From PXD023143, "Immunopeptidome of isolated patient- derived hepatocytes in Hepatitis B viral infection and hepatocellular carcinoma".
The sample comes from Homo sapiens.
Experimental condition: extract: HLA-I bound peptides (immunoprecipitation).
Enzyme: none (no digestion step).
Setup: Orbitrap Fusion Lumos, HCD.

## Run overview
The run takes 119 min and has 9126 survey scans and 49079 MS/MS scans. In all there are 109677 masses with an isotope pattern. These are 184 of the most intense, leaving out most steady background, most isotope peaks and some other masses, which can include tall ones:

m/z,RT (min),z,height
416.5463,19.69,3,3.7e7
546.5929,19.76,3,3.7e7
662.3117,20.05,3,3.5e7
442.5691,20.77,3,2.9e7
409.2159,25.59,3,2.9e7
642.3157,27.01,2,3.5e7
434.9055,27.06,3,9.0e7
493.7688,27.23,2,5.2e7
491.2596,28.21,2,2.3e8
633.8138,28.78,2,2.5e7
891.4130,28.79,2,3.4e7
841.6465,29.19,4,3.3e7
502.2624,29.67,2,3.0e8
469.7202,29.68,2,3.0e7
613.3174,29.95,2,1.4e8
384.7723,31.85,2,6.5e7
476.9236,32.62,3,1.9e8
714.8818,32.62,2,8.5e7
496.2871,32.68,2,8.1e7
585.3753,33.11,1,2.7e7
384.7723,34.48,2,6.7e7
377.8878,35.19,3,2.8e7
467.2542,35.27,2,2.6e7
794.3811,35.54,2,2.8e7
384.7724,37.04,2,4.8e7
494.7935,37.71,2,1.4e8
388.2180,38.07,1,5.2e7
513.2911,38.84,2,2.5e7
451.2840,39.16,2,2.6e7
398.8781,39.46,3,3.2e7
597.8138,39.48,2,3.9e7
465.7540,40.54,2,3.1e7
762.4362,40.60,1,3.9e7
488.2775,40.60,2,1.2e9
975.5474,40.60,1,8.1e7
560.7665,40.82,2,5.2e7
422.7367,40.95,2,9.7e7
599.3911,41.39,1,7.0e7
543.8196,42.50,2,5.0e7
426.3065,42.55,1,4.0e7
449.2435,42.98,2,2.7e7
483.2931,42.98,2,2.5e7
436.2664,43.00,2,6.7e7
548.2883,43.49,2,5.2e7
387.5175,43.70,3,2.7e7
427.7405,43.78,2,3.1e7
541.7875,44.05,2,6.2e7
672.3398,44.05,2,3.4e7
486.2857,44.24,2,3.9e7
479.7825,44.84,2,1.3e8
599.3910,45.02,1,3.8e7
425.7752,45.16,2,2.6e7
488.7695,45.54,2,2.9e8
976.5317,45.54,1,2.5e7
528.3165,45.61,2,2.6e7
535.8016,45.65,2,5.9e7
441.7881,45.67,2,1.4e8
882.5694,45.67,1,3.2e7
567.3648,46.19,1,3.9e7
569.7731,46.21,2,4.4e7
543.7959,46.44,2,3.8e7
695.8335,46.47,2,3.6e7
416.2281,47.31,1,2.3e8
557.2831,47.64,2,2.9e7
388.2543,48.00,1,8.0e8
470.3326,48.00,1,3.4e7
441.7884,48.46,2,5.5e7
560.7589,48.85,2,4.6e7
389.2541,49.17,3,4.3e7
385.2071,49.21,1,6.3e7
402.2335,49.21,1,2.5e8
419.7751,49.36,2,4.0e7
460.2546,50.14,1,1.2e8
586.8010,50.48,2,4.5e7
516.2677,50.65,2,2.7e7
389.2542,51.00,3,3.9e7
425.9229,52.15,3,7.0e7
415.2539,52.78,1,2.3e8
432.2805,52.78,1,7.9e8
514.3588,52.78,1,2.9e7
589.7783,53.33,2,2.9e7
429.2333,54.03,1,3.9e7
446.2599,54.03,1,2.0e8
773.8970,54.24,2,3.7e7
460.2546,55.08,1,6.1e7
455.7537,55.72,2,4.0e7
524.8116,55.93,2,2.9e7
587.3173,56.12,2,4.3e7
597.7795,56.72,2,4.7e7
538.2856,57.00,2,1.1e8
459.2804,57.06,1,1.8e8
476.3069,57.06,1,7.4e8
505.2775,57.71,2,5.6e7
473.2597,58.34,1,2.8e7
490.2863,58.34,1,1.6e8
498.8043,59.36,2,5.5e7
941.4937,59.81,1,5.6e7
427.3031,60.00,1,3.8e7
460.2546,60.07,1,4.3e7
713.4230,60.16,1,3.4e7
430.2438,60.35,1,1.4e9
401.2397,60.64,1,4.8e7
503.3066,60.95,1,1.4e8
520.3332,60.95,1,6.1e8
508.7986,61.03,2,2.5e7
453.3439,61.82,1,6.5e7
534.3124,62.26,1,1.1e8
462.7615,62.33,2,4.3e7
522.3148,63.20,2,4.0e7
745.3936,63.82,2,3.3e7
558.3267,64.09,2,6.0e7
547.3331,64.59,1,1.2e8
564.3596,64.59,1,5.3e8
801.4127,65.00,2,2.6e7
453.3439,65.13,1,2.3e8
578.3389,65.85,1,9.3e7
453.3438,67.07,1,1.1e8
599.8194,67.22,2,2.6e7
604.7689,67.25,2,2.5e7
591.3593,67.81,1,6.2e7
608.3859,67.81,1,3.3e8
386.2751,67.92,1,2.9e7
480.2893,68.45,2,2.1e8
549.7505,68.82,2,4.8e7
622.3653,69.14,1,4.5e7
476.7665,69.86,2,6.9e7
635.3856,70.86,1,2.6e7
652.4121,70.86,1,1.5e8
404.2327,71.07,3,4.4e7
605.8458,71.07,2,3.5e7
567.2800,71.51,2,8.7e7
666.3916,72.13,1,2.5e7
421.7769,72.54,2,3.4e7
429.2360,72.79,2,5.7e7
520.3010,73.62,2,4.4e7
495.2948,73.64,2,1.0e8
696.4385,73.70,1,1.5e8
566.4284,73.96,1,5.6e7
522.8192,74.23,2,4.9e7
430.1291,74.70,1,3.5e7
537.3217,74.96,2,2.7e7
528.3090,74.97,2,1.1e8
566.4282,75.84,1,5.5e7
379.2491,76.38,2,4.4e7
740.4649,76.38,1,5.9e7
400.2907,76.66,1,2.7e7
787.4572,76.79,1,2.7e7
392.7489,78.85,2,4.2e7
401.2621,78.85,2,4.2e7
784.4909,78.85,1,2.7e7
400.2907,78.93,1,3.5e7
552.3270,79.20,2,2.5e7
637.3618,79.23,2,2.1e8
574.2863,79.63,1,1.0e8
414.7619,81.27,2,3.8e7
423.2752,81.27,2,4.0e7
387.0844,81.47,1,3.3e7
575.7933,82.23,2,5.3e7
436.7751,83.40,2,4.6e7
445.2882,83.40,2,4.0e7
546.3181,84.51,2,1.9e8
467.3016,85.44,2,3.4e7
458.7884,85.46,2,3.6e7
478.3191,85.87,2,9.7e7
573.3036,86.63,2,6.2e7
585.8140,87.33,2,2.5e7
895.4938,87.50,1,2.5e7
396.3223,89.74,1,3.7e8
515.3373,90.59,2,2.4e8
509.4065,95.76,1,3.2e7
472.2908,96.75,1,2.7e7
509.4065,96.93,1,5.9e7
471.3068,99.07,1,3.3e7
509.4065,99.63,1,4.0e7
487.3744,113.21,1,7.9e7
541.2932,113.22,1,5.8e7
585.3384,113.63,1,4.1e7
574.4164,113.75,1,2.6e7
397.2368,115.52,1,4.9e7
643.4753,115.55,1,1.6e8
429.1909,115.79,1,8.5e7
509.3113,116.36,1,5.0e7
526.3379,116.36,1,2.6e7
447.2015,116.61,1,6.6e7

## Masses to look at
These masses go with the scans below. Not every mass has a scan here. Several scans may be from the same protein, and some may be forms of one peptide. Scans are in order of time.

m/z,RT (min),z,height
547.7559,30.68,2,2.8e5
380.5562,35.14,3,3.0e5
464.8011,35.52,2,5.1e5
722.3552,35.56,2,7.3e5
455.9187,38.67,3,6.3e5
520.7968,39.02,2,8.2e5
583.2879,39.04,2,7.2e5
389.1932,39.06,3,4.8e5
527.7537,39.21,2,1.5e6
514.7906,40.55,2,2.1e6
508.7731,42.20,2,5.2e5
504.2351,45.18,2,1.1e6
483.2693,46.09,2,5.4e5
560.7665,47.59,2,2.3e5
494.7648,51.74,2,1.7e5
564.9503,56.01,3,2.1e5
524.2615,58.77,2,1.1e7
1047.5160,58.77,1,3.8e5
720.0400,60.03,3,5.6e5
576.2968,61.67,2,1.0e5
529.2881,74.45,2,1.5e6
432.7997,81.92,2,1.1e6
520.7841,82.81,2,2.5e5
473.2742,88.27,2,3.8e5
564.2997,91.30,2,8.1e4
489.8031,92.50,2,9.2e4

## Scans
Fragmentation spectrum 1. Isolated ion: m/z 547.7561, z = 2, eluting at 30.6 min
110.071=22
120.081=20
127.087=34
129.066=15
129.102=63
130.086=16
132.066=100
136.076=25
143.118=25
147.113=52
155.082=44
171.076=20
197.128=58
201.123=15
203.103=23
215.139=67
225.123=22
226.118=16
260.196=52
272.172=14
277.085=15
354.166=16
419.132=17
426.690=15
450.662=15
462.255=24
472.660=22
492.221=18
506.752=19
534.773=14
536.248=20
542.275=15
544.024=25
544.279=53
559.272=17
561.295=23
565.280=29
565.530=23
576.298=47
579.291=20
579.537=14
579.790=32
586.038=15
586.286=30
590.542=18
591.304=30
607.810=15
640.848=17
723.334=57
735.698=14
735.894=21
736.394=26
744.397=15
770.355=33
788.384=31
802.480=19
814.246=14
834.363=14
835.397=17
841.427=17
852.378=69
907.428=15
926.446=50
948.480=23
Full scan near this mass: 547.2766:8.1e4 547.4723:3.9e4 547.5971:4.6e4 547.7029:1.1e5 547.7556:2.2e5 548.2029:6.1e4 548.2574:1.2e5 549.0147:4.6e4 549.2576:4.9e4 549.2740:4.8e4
Candidates, best first:
#1 ELEM[Oxidation]NSDLK, 99%
From: Small ribosomal subunit protein eS7 (RPS7, P62081)
Fragment assignments:
- y1+, 147.113
- y2+, 260.196
- y4+, 462.255
- y5+, 576.298
- y6+, 723.334
- y7+, 852.378
- y7++, 426.690
- y1-H2O+, 129.102
- y1-NH3+, 130.086
- y5-NH3+, 559.272
- y7-H2O+, 834.363
- b2-H2O+, 225.123
- b3-H2O+, 354.166
- a2+, 215.139

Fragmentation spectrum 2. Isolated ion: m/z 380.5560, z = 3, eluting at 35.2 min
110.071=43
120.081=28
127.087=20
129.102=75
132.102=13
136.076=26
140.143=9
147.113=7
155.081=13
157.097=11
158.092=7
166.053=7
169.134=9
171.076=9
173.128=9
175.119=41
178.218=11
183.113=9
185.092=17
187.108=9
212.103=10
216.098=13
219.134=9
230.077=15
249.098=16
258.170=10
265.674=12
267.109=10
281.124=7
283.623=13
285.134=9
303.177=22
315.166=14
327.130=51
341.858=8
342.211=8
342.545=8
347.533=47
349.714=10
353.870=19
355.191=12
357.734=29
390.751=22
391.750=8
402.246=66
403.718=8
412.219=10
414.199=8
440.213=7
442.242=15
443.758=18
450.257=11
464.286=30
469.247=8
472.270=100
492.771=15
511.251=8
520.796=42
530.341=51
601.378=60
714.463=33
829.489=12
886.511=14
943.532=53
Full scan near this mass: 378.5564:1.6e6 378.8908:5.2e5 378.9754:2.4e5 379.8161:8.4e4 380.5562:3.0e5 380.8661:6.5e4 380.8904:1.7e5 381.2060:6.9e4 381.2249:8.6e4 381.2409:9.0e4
Candidates, best first:
#1 VPGGDLAKVQR, 99%
From: Tubulin alpha-1A chain (TUBA1A, Q71U36) (or a close relative)
Fragment assignments:
- y1+, 175.119
- y2+, 303.177
- y3+, 402.246
- y4+, 530.341
- y4++, 265.674
- y5+, 601.378
- y6+, 714.463
- y6++, 357.734
- y7+, 829.489
- y8+, 886.511
- y8++, 443.758
- y9+, 943.532
- y9++, 472.270
- y10++, 520.796
- y10+++, 347.533
- y1-NH3+, 158.092
- a2+, 169.134
- internal PG-CO, 127.087
- internal PG, 155.081
- internal PGG, 212.103
- internal GGD, 230.077
- internal PGGD, 327.130
- internal PGGDL, 440.213
- internal PGGDLA, 511.251

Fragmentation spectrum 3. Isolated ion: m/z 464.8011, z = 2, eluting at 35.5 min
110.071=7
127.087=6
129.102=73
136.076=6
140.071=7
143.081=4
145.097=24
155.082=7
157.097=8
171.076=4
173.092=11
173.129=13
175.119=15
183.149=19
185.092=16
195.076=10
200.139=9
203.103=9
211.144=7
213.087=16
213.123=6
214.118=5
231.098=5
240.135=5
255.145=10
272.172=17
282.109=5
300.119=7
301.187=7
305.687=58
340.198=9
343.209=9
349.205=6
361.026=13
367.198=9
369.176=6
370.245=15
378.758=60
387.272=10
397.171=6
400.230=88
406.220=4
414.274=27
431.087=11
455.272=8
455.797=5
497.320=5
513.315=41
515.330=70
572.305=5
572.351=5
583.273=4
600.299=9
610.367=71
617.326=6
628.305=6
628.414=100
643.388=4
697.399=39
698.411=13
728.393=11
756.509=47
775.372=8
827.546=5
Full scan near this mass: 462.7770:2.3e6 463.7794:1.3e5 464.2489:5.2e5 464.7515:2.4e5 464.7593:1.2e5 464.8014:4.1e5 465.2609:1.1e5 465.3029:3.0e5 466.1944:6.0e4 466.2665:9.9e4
Candidates, best first:
#1 TAKIQIVR, 99%
From: 2'-5'-oligoadenylate synthase 2 (OAS2, P29728)
Fragment assignments:
- y1+, 175.119
- y3+, 387.272
- y4+, 515.330
- y5+, 628.414
- y6+, 756.509
- y6++, 378.758
- y7+, 827.546
- b2+, 173.092
- b3+, 301.187
- b4+, 414.274
- y3-NH3+, 370.245
- y4-H2O+, 497.320
- b2-H2O+, 155.082
- a2+, 145.097
- precursor-H2O++, 455.797

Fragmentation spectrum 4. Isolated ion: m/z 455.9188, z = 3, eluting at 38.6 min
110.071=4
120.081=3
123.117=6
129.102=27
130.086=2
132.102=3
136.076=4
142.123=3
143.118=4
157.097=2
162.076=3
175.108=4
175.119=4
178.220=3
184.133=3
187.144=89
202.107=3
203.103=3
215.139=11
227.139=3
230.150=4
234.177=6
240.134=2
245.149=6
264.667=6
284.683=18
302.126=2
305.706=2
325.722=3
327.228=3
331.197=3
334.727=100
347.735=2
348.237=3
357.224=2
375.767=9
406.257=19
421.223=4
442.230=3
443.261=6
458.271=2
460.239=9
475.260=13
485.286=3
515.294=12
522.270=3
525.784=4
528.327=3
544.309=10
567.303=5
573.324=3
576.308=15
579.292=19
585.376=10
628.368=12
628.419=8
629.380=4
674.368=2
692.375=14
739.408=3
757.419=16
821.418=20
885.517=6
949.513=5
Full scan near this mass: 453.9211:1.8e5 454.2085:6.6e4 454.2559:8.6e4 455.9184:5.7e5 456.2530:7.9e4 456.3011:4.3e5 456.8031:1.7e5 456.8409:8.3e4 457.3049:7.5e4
Candidates, best first:
#1 TITTKELGTVM[Oxidation]R, 99%
From: Calmodulin-1 (CALM1, P0DP23)
Fragment assignments:
- y1+, 175.119
- y3+, 421.223
- y4+, 522.270
- y5+, 579.292
- y6+, 692.375
- y7+, 821.418
- y8+, 949.513
- y8++, 475.260
- y9++, 525.784
- y10++, 576.308
- b2+, 215.139
- b6+, 674.368
- y3-CH4SO+, 357.224
- y4-CH4SO+, 458.271
- y5-CH4SO+, 515.294
- y7-CH4SO+, 757.419
- y8-CH4SO+, 885.517
- y8-CH4SO++, 443.261
- y10-CH4SO++, 544.309
- y10-H2O++, 567.303
- a2+, 187.144
- internal TTK, 331.197
- internal TTKE, 460.239

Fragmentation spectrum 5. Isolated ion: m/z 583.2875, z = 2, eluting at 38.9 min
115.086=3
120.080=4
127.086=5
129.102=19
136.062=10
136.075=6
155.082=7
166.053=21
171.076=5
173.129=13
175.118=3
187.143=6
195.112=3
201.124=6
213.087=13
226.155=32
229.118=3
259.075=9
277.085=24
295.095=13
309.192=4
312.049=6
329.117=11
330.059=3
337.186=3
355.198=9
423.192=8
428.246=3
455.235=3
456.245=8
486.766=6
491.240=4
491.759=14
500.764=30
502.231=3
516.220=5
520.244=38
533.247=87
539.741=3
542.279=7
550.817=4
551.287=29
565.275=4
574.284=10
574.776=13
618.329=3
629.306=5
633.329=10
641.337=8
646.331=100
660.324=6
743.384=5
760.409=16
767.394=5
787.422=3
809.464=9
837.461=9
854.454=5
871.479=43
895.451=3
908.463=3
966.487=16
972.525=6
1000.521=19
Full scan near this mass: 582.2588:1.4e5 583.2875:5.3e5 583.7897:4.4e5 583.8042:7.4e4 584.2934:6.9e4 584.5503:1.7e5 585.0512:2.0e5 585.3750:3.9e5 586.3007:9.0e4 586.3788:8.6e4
Candidates, best first:
#1 RNFDIPKEM[Oxidation], 99%
From: Chloride intracellular channel protein 4 (CLIC4, Q9Y696)
Fragment assignments:
- y1+, 166.053
- y2+, 295.095
- y3+, 423.192
- y4+, 520.244
- y5+, 633.329
- b4+, 533.247
- b5+, 646.331
- b6+, 743.384
- b7+, 871.479
- b8+, 1000.521
- b8++, 500.764
- y2-H2O+, 277.085
- y4-CH4SO+, 456.245
- y4-H2O+, 502.231
- b4-NH3+, 516.220
- b5-NH3+, 629.306
- b7-NH3+, 854.454
- b8-H2O++, 491.759
- a8+, 972.525
- precursor-CH4SO++, 551.287
- precursor-H2O++, 574.284
- precursor-NH3++, 574.776
- internal DI-CO, 201.124
- internal PK, 226.155
- internal DI, 229.118
- internal PKE-H2O, 337.186
- internal PKE, 355.198
- F immonium, 120.080

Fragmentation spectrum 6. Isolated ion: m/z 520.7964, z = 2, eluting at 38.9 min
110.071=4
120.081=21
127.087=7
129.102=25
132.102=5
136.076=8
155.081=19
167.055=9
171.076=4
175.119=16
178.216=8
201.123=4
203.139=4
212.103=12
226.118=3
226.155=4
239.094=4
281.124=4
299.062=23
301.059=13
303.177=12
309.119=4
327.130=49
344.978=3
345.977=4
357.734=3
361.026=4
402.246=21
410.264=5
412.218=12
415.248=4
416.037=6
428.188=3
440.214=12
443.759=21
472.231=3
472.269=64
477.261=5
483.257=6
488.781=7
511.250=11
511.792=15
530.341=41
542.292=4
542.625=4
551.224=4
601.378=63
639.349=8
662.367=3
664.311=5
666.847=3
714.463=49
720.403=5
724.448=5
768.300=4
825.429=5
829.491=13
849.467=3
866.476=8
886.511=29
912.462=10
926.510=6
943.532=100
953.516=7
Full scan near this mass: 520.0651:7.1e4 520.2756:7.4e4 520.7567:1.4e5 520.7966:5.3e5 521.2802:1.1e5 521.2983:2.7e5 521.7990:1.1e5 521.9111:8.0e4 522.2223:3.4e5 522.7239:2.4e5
Compared with scan 2, the neutral mass is about 99.07 Da lighter. The peaks in common include scan 2's y5+, y6+, y6++, y7+, y8+, y8++, y9+ and y9++.
Candidates, best first:
#1 PGGDLAKVQR, 99%
From: Tubulin alpha-1A chain (TUBA1A, Q71U36) (or a close relative)
Fragment assignments:
- y1+, 175.119
- y2+, 303.177
- y3+, 402.246
- y4+, 530.341
- y5+, 601.378
- y6+, 714.463
- y6++, 357.734
- y7+, 829.491
- y7++, 415.248
- y8+, 886.511
- y8++, 443.759
- y9+, 943.532
- y9++, 472.269
- b2+, 155.081
- b3+, 212.103
- b4+, 327.130
- b5+, 440.214
- b6+, 511.250
- b7+, 639.349
- b9+, 866.476
- y9-NH3+, 926.510
- b4-H2O+, 309.119
- b8-H2O+, 720.403
- a2+, 127.087
- a5+, 412.218
- a6+, 483.257
- precursor-H2O++, 511.792

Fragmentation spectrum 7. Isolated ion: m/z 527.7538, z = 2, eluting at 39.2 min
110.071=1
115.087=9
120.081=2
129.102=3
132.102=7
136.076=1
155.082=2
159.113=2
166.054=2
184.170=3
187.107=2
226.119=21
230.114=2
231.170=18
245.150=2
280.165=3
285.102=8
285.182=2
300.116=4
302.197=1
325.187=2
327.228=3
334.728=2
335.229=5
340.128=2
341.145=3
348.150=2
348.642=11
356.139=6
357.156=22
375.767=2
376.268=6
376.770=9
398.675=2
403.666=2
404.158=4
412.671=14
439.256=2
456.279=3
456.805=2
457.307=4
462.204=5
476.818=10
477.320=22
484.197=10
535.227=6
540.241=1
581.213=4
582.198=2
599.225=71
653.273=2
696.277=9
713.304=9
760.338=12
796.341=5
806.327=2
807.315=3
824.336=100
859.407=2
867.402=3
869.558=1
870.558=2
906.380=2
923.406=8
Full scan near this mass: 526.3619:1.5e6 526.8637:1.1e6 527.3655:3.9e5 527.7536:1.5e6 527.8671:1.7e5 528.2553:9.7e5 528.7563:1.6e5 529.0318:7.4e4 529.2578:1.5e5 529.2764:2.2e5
Candidates, best first:
#1 M[Oxidation]HAQDPQVL, 99%
From: LIM domain-binding protein 2 (LDB2, O43679)
Fragment assignments:
- y1+, 132.102
- y2+, 231.170
- y4+, 456.279
- b2+, 285.102
- b3+, 356.139
- b4+, 484.197
- b5+, 599.225
- b5++, 300.116
- b6+, 696.277
- b6++, 348.642
- b7+, 824.336
- b7++, 412.671
- b8+, 923.406
- b8++, 462.204
- y4-NH3+, 439.256
- b5-CH4SO+, 535.227
- b5-H2O+, 581.213
- b5-NH3+, 582.198
- b6-NH3++, 340.128
- b7-CH4SO+, 760.338
- b7-H2O+, 806.327
- b7-NH3+, 807.315
- b7-H2O++, 403.666
- b7-NH3++, 404.158
- b8-CH4SO+, 859.407
- b8-NH3+, 906.380
- a7+, 796.341
- internal PQ, 226.119
- internal PQV, 325.187
- internal QDP, 341.145
- H immonium, 110.071

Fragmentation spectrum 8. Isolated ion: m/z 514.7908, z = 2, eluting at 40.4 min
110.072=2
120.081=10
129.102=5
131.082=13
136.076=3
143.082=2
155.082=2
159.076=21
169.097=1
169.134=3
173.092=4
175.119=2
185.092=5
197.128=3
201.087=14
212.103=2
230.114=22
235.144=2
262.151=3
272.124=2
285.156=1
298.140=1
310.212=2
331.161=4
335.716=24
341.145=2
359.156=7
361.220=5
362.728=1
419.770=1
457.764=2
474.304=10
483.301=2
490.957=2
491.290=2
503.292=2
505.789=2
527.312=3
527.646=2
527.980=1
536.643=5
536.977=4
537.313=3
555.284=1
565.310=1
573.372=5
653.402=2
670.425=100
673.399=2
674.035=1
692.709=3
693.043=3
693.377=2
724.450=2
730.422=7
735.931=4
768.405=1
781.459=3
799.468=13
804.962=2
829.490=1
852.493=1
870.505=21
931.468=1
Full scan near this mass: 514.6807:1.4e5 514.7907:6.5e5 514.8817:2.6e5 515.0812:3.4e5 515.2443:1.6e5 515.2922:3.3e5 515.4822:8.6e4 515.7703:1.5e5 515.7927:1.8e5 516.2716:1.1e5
Candidates, best first:
#1 SAAEPVIVSR, 99%
From: OTU domain-containing protein 1 (OTUD1, Q5VV17)
Fragment assignments:
- y1+, 175.119
- y2+, 262.151
- y3+, 361.220
- y4+, 474.304
- y5+, 573.372
- y6+, 670.425
- y6++, 335.716
- y7+, 799.468
- y8+, 870.505
- b2+, 159.076
- b3+, 230.114
- b4+, 359.156
- y6-NH3+, 653.402
- y7-H2O+, 781.459
- y8-H2O+, 852.493
- b3-H2O+, 212.103
- b4-H2O+, 341.145
- a2+, 131.082
- a4+, 331.161
- precursor-H2O++, 505.789
- internal AA, 143.082
- internal PV-CO, 169.134
- internal PV, 197.128
- internal AAE, 272.124
- internal AEP, 298.140
- internal PVI, 310.212
Apparently also in the isolation window: EAVGGLQTVR (2+, m/z 515.29): b2+ 201.087, y4+ 503.292, y6+ 673.399, y7+ 730.422, y8+ 829.490

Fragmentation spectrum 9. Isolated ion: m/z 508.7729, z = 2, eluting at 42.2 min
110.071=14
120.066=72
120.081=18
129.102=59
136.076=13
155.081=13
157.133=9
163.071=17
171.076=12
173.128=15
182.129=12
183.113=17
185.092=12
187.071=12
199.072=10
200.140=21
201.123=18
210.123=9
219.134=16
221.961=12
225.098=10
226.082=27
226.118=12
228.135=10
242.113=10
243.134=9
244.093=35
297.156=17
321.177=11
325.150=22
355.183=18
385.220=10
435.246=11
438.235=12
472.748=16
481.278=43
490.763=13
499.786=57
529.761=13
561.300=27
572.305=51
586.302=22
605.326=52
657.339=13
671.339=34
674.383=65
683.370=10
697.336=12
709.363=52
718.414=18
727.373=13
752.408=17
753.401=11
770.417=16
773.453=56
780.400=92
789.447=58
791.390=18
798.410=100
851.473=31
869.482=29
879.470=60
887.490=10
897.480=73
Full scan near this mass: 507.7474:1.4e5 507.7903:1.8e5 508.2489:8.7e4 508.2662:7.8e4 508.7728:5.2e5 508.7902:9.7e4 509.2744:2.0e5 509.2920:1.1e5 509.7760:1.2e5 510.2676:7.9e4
Candidates, best first:
#1 ENVIRDAVT, 99%
From: Histone H4 (H4C1, P62805)
Fragment assignments:
- y1+, 120.066
- y2+, 219.134
- y5+, 561.300
- y6+, 674.383
- y7+, 773.453
- y8+, 887.490
- b2+, 244.093
- b6+, 727.373
- b7+, 798.410
- b8+, 897.480
- y2-H2O+, 201.123
- y8-H2O+, 869.482
- y8-H2O++, 435.246
- b2-H2O+, 226.082
- b3-H2O+, 325.150
- b4-H2O+, 438.235
- b6-H2O+, 709.363
- b6-H2O++, 355.183
- b7-H2O+, 780.400
- b8-H2O+, 879.470
- a7+, 770.417
- internal DA, 187.071
- internal IRD, 385.220

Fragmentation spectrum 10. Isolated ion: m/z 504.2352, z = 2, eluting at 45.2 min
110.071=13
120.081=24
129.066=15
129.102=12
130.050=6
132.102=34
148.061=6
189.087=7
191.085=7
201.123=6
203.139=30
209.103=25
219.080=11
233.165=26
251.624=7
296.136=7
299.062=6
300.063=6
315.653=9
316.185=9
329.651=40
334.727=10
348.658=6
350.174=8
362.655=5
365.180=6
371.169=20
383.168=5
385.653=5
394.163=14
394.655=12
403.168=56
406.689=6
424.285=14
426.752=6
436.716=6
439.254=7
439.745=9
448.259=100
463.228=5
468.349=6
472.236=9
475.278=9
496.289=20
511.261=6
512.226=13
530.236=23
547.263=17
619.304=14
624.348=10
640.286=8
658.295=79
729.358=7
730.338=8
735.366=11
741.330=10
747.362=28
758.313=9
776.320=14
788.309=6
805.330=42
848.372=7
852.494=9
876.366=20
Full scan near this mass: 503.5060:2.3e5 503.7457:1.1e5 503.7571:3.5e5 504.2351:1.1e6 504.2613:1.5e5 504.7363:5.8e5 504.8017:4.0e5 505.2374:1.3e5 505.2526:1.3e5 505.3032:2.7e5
Candidates, best first:
#1 AHSSFQM[Oxidation]AL, 99%
From: Isocitrate dehydrogenase [NADP] cytoplasmic (IDH1, O75874)
Fragment assignments:
- y1+, 132.102
- y2+, 203.139
- y3+, 350.174
- b2+, 209.103
- b3+, 296.136
- b4+, 383.168
- b5+, 530.236
- b6+, 658.295
- b6++, 329.651
- b7+, 805.330
- b7++, 403.168
- b8+, 876.366
- y7-CH4SO+, 735.366
- b5-H2O+, 512.226
- b6-H2O+, 640.286
- b7-CH4SO+, 741.330
- b7-NH3+, 788.309
- b7-H2O++, 394.163
- b7-NH3++, 394.655
- a8+, 848.372
- precursor-CH4SO++, 472.236
- internal M[Oxidation]A-CO, 191.085
- internal M[Oxidation]A, 219.080
- H immonium, 110.071
- F immonium, 120.081

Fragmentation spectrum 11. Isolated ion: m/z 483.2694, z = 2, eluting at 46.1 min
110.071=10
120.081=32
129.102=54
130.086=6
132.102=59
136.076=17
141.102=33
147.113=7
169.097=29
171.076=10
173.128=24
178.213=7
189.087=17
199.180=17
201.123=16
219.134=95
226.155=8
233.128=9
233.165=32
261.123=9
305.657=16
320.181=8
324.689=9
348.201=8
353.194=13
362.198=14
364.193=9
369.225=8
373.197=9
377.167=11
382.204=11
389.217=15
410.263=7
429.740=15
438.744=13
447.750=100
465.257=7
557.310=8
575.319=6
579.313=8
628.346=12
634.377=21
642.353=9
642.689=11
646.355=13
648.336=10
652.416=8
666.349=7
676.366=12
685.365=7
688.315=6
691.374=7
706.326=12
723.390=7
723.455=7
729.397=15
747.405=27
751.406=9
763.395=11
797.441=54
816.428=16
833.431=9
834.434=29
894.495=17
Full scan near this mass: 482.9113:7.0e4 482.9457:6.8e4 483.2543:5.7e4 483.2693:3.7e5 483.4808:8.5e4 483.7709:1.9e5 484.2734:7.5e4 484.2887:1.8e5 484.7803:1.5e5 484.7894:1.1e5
Candidates, best first:
#1 APYKSVTSL, 99%
From: FYVE, RhoGEF and PH domain-containing protein 6 (FGD6, Q6ZV73)
Fragment assignments:
- y1+, 132.102
- y2+, 219.134
- y3+, 320.181
- y6+, 634.377
- y7+, 797.441
- y8+, 894.495
- y8++, 447.750
- b2+, 169.097
- b6+, 646.355
- b7+, 747.405
- b8+, 834.434
- y2-H2O+, 201.123
- y8-H2O++, 438.744
- b6-H2O+, 628.346
- b7-H2O+, 729.397
- b8-H2O+, 816.428
- a2+, 141.102
- internal TS-H2O, 171.076
- internal TS, 189.087
- internal PY-CO, 233.128
- internal PY, 261.123
- internal PYK, 389.217
- internal PYKSV, 575.319
- internal PYKSVT, 676.366
- Y immonium, 136.076

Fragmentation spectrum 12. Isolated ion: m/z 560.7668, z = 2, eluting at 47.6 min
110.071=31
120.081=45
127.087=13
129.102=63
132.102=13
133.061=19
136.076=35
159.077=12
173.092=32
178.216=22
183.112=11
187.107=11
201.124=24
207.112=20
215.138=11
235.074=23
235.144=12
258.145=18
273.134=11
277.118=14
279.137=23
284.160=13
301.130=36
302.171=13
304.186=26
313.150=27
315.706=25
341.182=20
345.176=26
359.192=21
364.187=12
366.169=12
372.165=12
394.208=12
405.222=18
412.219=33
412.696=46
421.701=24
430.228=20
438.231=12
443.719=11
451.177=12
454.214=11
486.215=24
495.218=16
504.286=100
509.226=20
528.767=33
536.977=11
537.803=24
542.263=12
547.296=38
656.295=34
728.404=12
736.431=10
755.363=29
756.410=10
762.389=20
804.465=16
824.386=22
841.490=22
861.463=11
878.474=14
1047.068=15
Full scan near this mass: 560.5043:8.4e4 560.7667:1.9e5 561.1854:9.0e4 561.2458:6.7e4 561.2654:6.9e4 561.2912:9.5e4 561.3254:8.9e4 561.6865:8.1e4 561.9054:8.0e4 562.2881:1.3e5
Candidates, best first:
#1 YHAHFVSM[Oxidation]L, 99%
From: DENN domain-containing protein 3 (DENND3, A2RUS2)
Fragment assignments:
- y1+, 132.102
- y2+, 279.137
- y3+, 366.169
- b2+, 301.130
- b3+, 372.165
- b4+, 509.226
- b5+, 656.295
- b6+, 755.363
- b7++, 421.701
- b8++, 495.218
- y2-CH4SO+, 215.138
- y3-CH4SO+, 302.171
- b7-H2O+, 824.386
- b7-H2O++, 412.696
- b8-H2O++, 486.215
- a2+, 273.134
- precursor-CH4SO++, 528.767
- H immonium, 110.071
- F immonium, 120.081
- Y immonium, 136.076

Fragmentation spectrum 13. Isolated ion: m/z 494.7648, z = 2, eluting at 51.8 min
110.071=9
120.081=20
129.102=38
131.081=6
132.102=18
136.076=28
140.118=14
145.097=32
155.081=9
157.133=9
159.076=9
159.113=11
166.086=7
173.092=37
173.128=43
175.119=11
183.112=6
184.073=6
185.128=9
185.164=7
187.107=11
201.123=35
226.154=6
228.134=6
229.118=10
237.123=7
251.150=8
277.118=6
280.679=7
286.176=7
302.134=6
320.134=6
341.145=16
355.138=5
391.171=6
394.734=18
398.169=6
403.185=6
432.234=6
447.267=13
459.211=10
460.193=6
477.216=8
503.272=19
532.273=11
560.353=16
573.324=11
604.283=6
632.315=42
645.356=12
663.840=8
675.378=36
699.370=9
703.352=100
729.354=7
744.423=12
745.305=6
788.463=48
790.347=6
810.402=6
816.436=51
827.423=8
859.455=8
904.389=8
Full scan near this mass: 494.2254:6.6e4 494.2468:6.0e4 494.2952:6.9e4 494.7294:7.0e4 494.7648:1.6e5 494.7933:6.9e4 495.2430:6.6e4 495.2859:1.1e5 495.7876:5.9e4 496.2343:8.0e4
Candidates, best first:
#1 TAIAEAWAR, 99%
From: Tubulin alpha-1A chain (TUBA1A, Q71U36) (or a close relative)
Fragment assignments:
- y1+, 175.119
- y3+, 432.234
- y4+, 503.272
- y5+, 632.315
- y6+, 703.352
- y7+, 816.436
- b2+, 173.092
- b3+, 286.176
- b2-H2O+, 155.081
- a2+, 145.097

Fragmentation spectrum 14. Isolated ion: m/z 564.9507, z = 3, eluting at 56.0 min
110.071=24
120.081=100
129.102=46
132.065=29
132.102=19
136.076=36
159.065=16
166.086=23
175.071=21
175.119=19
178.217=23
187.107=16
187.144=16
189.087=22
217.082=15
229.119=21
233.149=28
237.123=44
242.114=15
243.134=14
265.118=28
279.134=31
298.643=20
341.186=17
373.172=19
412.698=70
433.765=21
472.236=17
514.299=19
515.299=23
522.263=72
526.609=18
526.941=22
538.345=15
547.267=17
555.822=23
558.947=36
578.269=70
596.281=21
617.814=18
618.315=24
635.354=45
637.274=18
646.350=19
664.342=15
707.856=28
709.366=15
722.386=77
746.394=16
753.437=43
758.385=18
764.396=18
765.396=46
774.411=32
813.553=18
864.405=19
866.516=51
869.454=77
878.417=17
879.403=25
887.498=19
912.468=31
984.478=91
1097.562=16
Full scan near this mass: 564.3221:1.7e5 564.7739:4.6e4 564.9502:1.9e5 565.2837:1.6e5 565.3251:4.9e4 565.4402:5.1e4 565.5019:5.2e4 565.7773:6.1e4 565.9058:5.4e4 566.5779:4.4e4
Candidates, best first:
#1 DSQKHIDFSLRSPY, 99%
From: Small ribosomal subunit protein uS4 (RPS9, P46781)
Fragment assignments:
- y2+, 279.134
- y4+, 522.263
- y5+, 635.354
- y6+, 722.386
- y7+, 869.454
- y8+, 984.478
- y9+, 1097.562
- y10++, 617.814
- y13+++, 526.609
- b5+, 596.281
- b5++, 298.643
- b6+, 709.366
- b7++, 412.698
- b11++, 664.342
- b12++, 707.856
- b5-H2O+, 578.269
- a2+, 175.071
- precursor-H2O+++, 558.947
- internal ID, 229.119
- H immonium, 110.071
- F immonium, 120.081
- Y immonium, 136.076
- y13+++ isotope, 526.941
- y10++ isotope, 618.315

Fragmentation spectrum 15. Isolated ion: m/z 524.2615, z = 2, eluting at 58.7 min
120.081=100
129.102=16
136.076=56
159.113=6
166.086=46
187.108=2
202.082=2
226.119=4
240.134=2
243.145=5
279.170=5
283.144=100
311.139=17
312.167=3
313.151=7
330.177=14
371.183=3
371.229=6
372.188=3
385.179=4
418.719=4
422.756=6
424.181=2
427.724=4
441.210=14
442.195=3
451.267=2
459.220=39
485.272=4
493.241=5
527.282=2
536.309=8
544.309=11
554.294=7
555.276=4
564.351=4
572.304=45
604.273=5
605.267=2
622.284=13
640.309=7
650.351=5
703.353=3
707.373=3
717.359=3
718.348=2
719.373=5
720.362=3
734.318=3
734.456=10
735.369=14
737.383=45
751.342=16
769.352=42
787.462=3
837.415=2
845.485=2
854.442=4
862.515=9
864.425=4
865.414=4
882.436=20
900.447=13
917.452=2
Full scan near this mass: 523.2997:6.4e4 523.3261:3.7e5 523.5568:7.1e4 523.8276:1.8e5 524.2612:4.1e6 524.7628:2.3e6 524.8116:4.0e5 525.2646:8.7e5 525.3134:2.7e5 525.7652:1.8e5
Candidates, best first:
#1 FYSNKEIF, 99%
From: Heat shock protein HSP 90-beta (HSP90AB1, P08238) (or a close relative)
Fragment assignments:
- y1+, 166.086
- y2+, 279.170
- y4+, 536.309
- y5+, 650.351
- y6+, 737.383
- y7+, 900.447
- b2+, 311.139
- b5+, 640.309
- b6+, 769.352
- b6++, 385.179
- b7+, 882.436
- y6-H2O+, 719.373
- y6-NH3+, 720.362
- b6-H2O+, 751.342
- b7-H2O+, 864.425
- b7-NH3+, 865.414
- a2+, 283.144
- a7+, 854.442
- internal SN, 202.082
- internal NK, 243.145
- internal SNK-H2O, 312.167
- internal SNK, 330.177
- internal KEI, 371.229
- internal SNKE, 459.220
- internal YSNK, 493.241
- F immonium, 120.081
- Y immonium, 136.076
Apparently also in the isolation window: SVQGIIIYR (2+, m/z 524.81): b2+ 187.108, b4+ 372.188, y3+ 451.267, b5+ 485.272, y4+ 564.351, y6+ 734.456, y7+ 862.515

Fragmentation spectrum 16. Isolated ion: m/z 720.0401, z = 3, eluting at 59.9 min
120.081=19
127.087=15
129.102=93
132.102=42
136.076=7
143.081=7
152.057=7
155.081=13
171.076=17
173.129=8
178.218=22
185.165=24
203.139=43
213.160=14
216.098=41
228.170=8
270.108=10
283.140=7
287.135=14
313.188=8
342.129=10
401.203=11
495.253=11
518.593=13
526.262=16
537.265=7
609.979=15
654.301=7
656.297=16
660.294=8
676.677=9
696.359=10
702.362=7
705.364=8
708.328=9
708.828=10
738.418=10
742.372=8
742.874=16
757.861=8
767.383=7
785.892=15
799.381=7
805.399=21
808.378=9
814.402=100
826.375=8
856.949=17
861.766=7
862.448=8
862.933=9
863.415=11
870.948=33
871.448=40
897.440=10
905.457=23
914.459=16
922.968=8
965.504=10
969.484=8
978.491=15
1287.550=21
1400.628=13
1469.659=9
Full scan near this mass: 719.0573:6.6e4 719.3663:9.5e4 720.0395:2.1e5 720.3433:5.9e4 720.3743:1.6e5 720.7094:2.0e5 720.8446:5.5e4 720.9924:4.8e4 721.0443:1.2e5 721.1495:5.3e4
Candidates, best first:
#1 IVKPNGEKPDEFESGISQAL, 90%
From: Small ribosomal subunit protein eS7 (RPS7, P62081)
Fragment assignments:
- y1+, 132.102
- y2+, 203.139
- b2+, 213.160
- b7+, 738.418
- b13++, 742.372
- b14++, 785.892
- b15++, 814.402
- b16++, 870.948
- b17++, 914.459
- b18++, 978.491
- y3-H2O+, 313.188
- y4-NH3+, 401.203
- b15-H2O++, 805.399
- b17-H2O++, 905.457
- b18-H2O++, 969.484
- a2+, 185.165
- internal SQA, 287.135
- internal PDE, 342.129
- internal PNGEK, 526.262
- F immonium, 120.081
- b16++ isotope, 871.448

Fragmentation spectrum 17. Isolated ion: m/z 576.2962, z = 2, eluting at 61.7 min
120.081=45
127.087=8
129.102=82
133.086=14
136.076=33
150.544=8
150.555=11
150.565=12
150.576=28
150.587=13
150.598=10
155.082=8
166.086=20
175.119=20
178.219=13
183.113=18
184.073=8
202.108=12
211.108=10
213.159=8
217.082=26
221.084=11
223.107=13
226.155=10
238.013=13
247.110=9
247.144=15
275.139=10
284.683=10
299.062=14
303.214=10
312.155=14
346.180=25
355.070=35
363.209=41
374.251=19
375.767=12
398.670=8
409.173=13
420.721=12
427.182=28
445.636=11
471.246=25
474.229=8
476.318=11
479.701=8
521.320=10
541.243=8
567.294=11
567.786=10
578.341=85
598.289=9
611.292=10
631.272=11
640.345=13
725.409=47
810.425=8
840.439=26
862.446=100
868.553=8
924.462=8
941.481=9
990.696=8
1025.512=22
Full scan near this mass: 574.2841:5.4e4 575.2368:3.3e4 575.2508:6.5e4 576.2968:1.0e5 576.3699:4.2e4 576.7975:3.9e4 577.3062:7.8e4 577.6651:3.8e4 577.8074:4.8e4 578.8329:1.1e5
Candidates, best first:
#1 [Gln->pyro-Glu]-QVTDFGFAKR, 99%
From: cAMP-dependent protein kinase catalytic subunit alpha (PRKACA, P17612) (or a close relative)
Fragment assignments:
- y1+, 175.119
- y2+, 303.214
- y3+, 374.251
- y4+, 521.320
- y5+, 578.341
- y6+, 725.409
- y6++, 363.209
- y7+, 840.439
- y7++, 420.721
- y8+, 941.481
- y8++, 471.246
- b2+, 211.108
- b3+, 312.155
- b4+, 427.182
- b6+, 631.272
- y8-NH3+, 924.462
- b4-H2O+, 409.173
- a2+, 183.113
- precursor-H2O++, 567.294
- precursor-NH3++, 567.786
- F immonium, 120.081

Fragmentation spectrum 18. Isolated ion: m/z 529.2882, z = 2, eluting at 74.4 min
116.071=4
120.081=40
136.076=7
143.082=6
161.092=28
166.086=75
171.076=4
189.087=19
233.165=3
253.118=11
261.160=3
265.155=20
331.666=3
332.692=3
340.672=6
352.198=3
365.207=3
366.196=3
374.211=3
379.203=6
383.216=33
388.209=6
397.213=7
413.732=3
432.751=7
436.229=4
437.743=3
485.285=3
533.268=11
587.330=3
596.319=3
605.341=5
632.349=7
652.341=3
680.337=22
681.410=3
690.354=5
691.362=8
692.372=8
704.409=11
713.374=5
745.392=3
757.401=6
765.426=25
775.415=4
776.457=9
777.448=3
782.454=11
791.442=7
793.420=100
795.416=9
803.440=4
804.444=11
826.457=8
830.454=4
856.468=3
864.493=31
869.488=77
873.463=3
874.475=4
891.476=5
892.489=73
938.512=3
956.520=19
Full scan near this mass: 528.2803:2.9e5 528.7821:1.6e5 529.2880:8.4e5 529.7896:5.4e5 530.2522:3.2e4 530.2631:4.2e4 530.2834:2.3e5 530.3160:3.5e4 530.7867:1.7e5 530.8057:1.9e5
Candidates, best first:
#1 TSSTRFLVF, 99%
From: Glycerol kinase 3 (GK3, Q14409) (or a close relative)
Fragment assignments:
- y1+, 166.086
- y2+, 265.155
- y5+, 681.410
- y6+, 782.454
- y7+, 869.488
- y8+, 956.520
- b2+, 189.087
- b5+, 533.268
- b6+, 680.337
- b6++, 340.672
- b7+, 793.420
- b7++, 397.213
- b8+, 892.489
- y5-NH3++, 332.692
- y6-NH3+, 765.426
- y6-NH3++, 383.216
- y8-H2O+, 938.512
- b2-H2O+, 171.076
- b6-H2O++, 331.666
- b7-H2O+, 775.415
- b7-H2O++, 388.209
- b8-H2O+, 874.475
- b8-H2O++, 437.743
- a2+, 161.092
- a6+, 652.341
- a8+, 864.493
- internal FL-CO, 233.165
- internal FL, 261.160
- F immonium, 120.081

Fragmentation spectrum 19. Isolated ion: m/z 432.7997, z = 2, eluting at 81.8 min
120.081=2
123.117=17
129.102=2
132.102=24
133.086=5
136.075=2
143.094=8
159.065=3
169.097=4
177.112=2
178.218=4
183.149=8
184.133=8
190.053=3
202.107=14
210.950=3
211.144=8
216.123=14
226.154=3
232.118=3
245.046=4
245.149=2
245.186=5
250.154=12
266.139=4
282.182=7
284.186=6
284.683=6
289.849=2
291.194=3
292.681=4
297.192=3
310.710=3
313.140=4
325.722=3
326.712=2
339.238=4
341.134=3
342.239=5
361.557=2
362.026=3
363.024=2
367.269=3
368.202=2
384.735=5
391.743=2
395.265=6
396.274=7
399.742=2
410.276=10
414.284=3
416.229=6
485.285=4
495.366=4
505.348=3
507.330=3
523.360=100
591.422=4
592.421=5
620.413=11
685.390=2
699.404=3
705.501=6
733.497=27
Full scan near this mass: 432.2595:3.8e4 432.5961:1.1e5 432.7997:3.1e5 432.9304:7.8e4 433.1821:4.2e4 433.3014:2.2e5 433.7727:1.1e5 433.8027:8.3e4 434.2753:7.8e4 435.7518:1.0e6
Candidates, best first:
#1 KPALLPLL, 95%
From: Phosphoinositide 3-kinase adapter protein 1 (PIK3AP1, Q6ZUJ8)
Fragment assignments:
- y1+, 132.102
- y2+, 245.186
- y3+, 342.239
- b2+, 226.154
- b3+, 297.192
- b4+, 410.276
- b5+, 523.360
- b6+, 620.413
- b6++, 310.710
- b7+, 733.497
- b5-H2O+, 505.348
- a5+, 495.366
- a6+, 592.421
- a7+, 705.501
- internal PA, 169.097
- internal LP-CO, 183.149
- internal LP, 211.144
- internal PAL, 282.182
- internal PALL, 395.265

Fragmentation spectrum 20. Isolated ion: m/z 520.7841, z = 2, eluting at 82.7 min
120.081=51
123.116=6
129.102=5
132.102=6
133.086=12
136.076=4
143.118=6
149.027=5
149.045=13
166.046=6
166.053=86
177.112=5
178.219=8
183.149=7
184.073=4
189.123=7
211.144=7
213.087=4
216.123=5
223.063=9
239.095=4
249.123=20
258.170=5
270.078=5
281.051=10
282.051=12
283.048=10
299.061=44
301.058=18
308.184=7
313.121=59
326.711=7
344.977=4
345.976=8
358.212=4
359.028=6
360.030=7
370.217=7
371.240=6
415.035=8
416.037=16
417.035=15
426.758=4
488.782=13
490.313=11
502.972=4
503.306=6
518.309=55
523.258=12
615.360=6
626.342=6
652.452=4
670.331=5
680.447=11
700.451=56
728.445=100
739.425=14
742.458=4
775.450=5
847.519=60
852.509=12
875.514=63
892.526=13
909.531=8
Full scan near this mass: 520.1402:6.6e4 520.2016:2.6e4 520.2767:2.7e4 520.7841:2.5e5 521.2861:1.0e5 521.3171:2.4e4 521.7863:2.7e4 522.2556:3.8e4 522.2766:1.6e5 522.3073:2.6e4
Candidates, best first:
#1 RTIFPLFM[Oxidation], 99%
From: Beta-catenin-like protein 1 (CTNNBL1, Q8WYA6)
Fragment assignments:
- y1+, 166.053
- y2+, 313.121
- y4+, 523.258
- y5+, 670.331
- b3+, 371.240
- b4+, 518.309
- b5+, 615.360
- b5++, 308.184
- b6+, 728.445
- b7+, 875.514
- y2-CH4SO+, 249.123
- a4+, 490.313
- a6+, 700.451
- a7+, 847.519
- precursor-CH4SO++, 488.782
- internal PL-CO, 183.149
- internal PL, 211.144
- internal IFP, 358.212
- F immonium, 120.081

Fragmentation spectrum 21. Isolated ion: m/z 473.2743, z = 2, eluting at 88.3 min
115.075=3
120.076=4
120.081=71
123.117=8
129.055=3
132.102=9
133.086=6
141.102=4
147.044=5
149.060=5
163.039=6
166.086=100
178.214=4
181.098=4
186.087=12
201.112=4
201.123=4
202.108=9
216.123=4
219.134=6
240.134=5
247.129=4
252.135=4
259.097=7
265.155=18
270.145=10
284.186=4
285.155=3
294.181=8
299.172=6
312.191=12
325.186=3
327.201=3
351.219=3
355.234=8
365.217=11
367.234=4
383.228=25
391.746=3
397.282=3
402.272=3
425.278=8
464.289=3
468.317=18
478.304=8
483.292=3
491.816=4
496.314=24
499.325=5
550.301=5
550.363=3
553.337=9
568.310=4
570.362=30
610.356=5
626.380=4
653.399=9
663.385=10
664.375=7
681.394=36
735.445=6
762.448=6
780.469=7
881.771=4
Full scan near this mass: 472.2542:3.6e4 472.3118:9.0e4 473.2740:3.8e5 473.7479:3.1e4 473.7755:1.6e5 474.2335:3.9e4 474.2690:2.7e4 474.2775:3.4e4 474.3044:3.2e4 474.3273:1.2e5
Candidates, best first:
#1 APTLLGQVF, 99%
From: Rho guanine nucleotide exchange factor 40 (ARHGEF40, Q8TER5)
Fragment assignments:
- y1+, 166.086
- y2+, 265.155
- b3+, 270.145
- b4+, 383.228
- b5+, 496.314
- b6+, 553.337
- b7+, 681.394
- b8+, 780.469
- b3-H2O+, 252.135
- b4-H2O+, 365.217
- b5-H2O+, 478.304
- b7-H2O+, 663.385
- b8-H2O+, 762.448
- a2+, 141.102
- a4+, 355.234
- a5+, 468.317
- a7+, 653.399
- internal GQ, 186.087
- internal GQV, 285.155
- internal PTL-H2O, 294.181
- internal LGQ, 299.172
- internal PTL, 312.191
- internal PTLL, 425.278
- internal PTLLGQ, 610.356
- F immonium, 120.081

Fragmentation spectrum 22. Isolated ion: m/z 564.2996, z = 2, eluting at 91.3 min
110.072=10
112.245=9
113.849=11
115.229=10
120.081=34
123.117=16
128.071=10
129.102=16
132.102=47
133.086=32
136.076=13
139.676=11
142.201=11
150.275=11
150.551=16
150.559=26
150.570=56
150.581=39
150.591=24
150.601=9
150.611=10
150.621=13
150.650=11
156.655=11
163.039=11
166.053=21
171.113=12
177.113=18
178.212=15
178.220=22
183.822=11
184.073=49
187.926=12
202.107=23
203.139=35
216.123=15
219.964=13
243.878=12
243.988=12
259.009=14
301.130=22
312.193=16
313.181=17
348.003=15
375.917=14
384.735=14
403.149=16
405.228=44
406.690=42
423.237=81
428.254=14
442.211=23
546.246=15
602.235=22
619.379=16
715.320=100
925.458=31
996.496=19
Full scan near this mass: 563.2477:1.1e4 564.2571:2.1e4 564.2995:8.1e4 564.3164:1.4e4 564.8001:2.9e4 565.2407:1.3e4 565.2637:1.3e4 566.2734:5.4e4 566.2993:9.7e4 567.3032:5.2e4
Candidates, best first:
#1 YHWDLPLAL, 95%
From: Beta-klotho (KLB, Q86Z14)
Fragment assignments:
- y1+, 132.102
- y2+, 203.139
- b2+, 301.130
- b4+, 602.235
- b5+, 715.320
- b6++, 406.690
- b7+, 925.458
- b8+, 996.496
- H immonium, 110.072
- Y immonium, 136.076

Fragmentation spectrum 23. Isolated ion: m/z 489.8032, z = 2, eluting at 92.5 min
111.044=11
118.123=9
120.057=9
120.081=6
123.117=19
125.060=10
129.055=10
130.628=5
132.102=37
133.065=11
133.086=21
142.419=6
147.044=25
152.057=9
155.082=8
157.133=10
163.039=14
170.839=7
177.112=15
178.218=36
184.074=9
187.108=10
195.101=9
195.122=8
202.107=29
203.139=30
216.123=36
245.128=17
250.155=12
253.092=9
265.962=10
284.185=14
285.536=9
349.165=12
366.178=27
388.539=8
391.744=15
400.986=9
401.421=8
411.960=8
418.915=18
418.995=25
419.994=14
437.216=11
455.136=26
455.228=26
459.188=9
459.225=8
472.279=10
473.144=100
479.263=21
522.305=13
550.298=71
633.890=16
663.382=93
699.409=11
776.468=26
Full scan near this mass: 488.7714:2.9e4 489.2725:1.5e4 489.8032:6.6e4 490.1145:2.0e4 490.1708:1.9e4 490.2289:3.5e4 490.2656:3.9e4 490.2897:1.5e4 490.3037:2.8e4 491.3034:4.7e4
Candidates, best first:
#1 DHILAILAL, 98%
From: Exocyst complex component 3-like protein 4 (EXOC3L4, Q17RC7)
Fragment assignments:
- y1+, 132.102
- y2+, 203.139
- b2+, 253.092
- b3+, 366.178
- b4+, 479.263
- b5+, 550.298
- b6+, 663.382
- b7+, 776.468
- a5+, 522.305

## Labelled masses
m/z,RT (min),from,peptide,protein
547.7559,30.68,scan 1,ELEM[Oxidation]NSDLK,RPS7
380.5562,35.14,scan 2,VPGGDLAKVQR,TUBA1A (or a close relative)
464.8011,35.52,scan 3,TAKIQIVR,OAS2
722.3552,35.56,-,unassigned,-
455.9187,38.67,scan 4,TITTKELGTVM[Oxidation]R,CALM1
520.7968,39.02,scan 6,PGGDLAKVQR,TUBA1A (or a close relative)
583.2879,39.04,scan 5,RNFDIPKEM[Oxidation],CLIC4
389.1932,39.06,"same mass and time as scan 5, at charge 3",RNFDIPKEM[Oxidation],CLIC4
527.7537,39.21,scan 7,M[Oxidation]HAQDPQVL,LDB2
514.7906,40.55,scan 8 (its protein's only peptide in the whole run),SAAEPVIVSR,OTUD1 (rests on one peptide)
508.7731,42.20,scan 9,ENVIRDAVT,H4C1
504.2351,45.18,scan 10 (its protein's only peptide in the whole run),AHSSFQM[Oxidation]AL,IDH1 (rests on one peptide)
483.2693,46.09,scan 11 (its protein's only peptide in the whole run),APYKSVTSL,FGD6 (rests on one peptide)
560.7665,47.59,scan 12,YHAHFVSM[Oxidation]L,DENND3
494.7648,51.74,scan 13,TAIAEAWAR,TUBA1A (or a close relative)
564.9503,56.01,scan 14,DSQKHIDFSLRSPY,RPS9
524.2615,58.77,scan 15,FYSNKEIF,HSP90AB1 (or a close relative)
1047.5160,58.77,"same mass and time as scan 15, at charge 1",FYSNKEIF,HSP90AB1 (or a close relative)
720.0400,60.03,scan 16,IVKPNGEKPDEFESGISQAL,RPS7
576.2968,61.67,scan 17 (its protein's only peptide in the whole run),[Gln->pyro-Glu]-QVTDFGFAKR,PRKACA (or a close relative) (rests on one peptide)
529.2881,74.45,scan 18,TSSTRFLVF,GK3 (or a close relative)
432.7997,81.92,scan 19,KPALLPLL,PIK3AP1
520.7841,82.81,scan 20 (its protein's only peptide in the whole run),RTIFPLFM[Oxidation],CTNNBL1 (rests on one peptide)
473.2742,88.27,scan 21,APTLLGQVF,ARHGEF40
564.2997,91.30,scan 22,YHWDLPLAL,KLB
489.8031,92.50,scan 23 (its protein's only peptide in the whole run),DHILAILAL,EXOC3L4 (rests on one peptide)

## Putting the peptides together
- Scans 1 and 16: 2 peptides of Small ribosomal subunit protein eS7 (RPS7, P62081). These scans cover residues 8-27 and 29-37 of its 194 residues.
- Scans 2, 6 and 13: 3 peptides of Tubulin alpha-1A chain (TUBA1A, Q71U36). These scans cover residues 363-373 and 382-390 of its 451 residues. Each could also come from a close relative.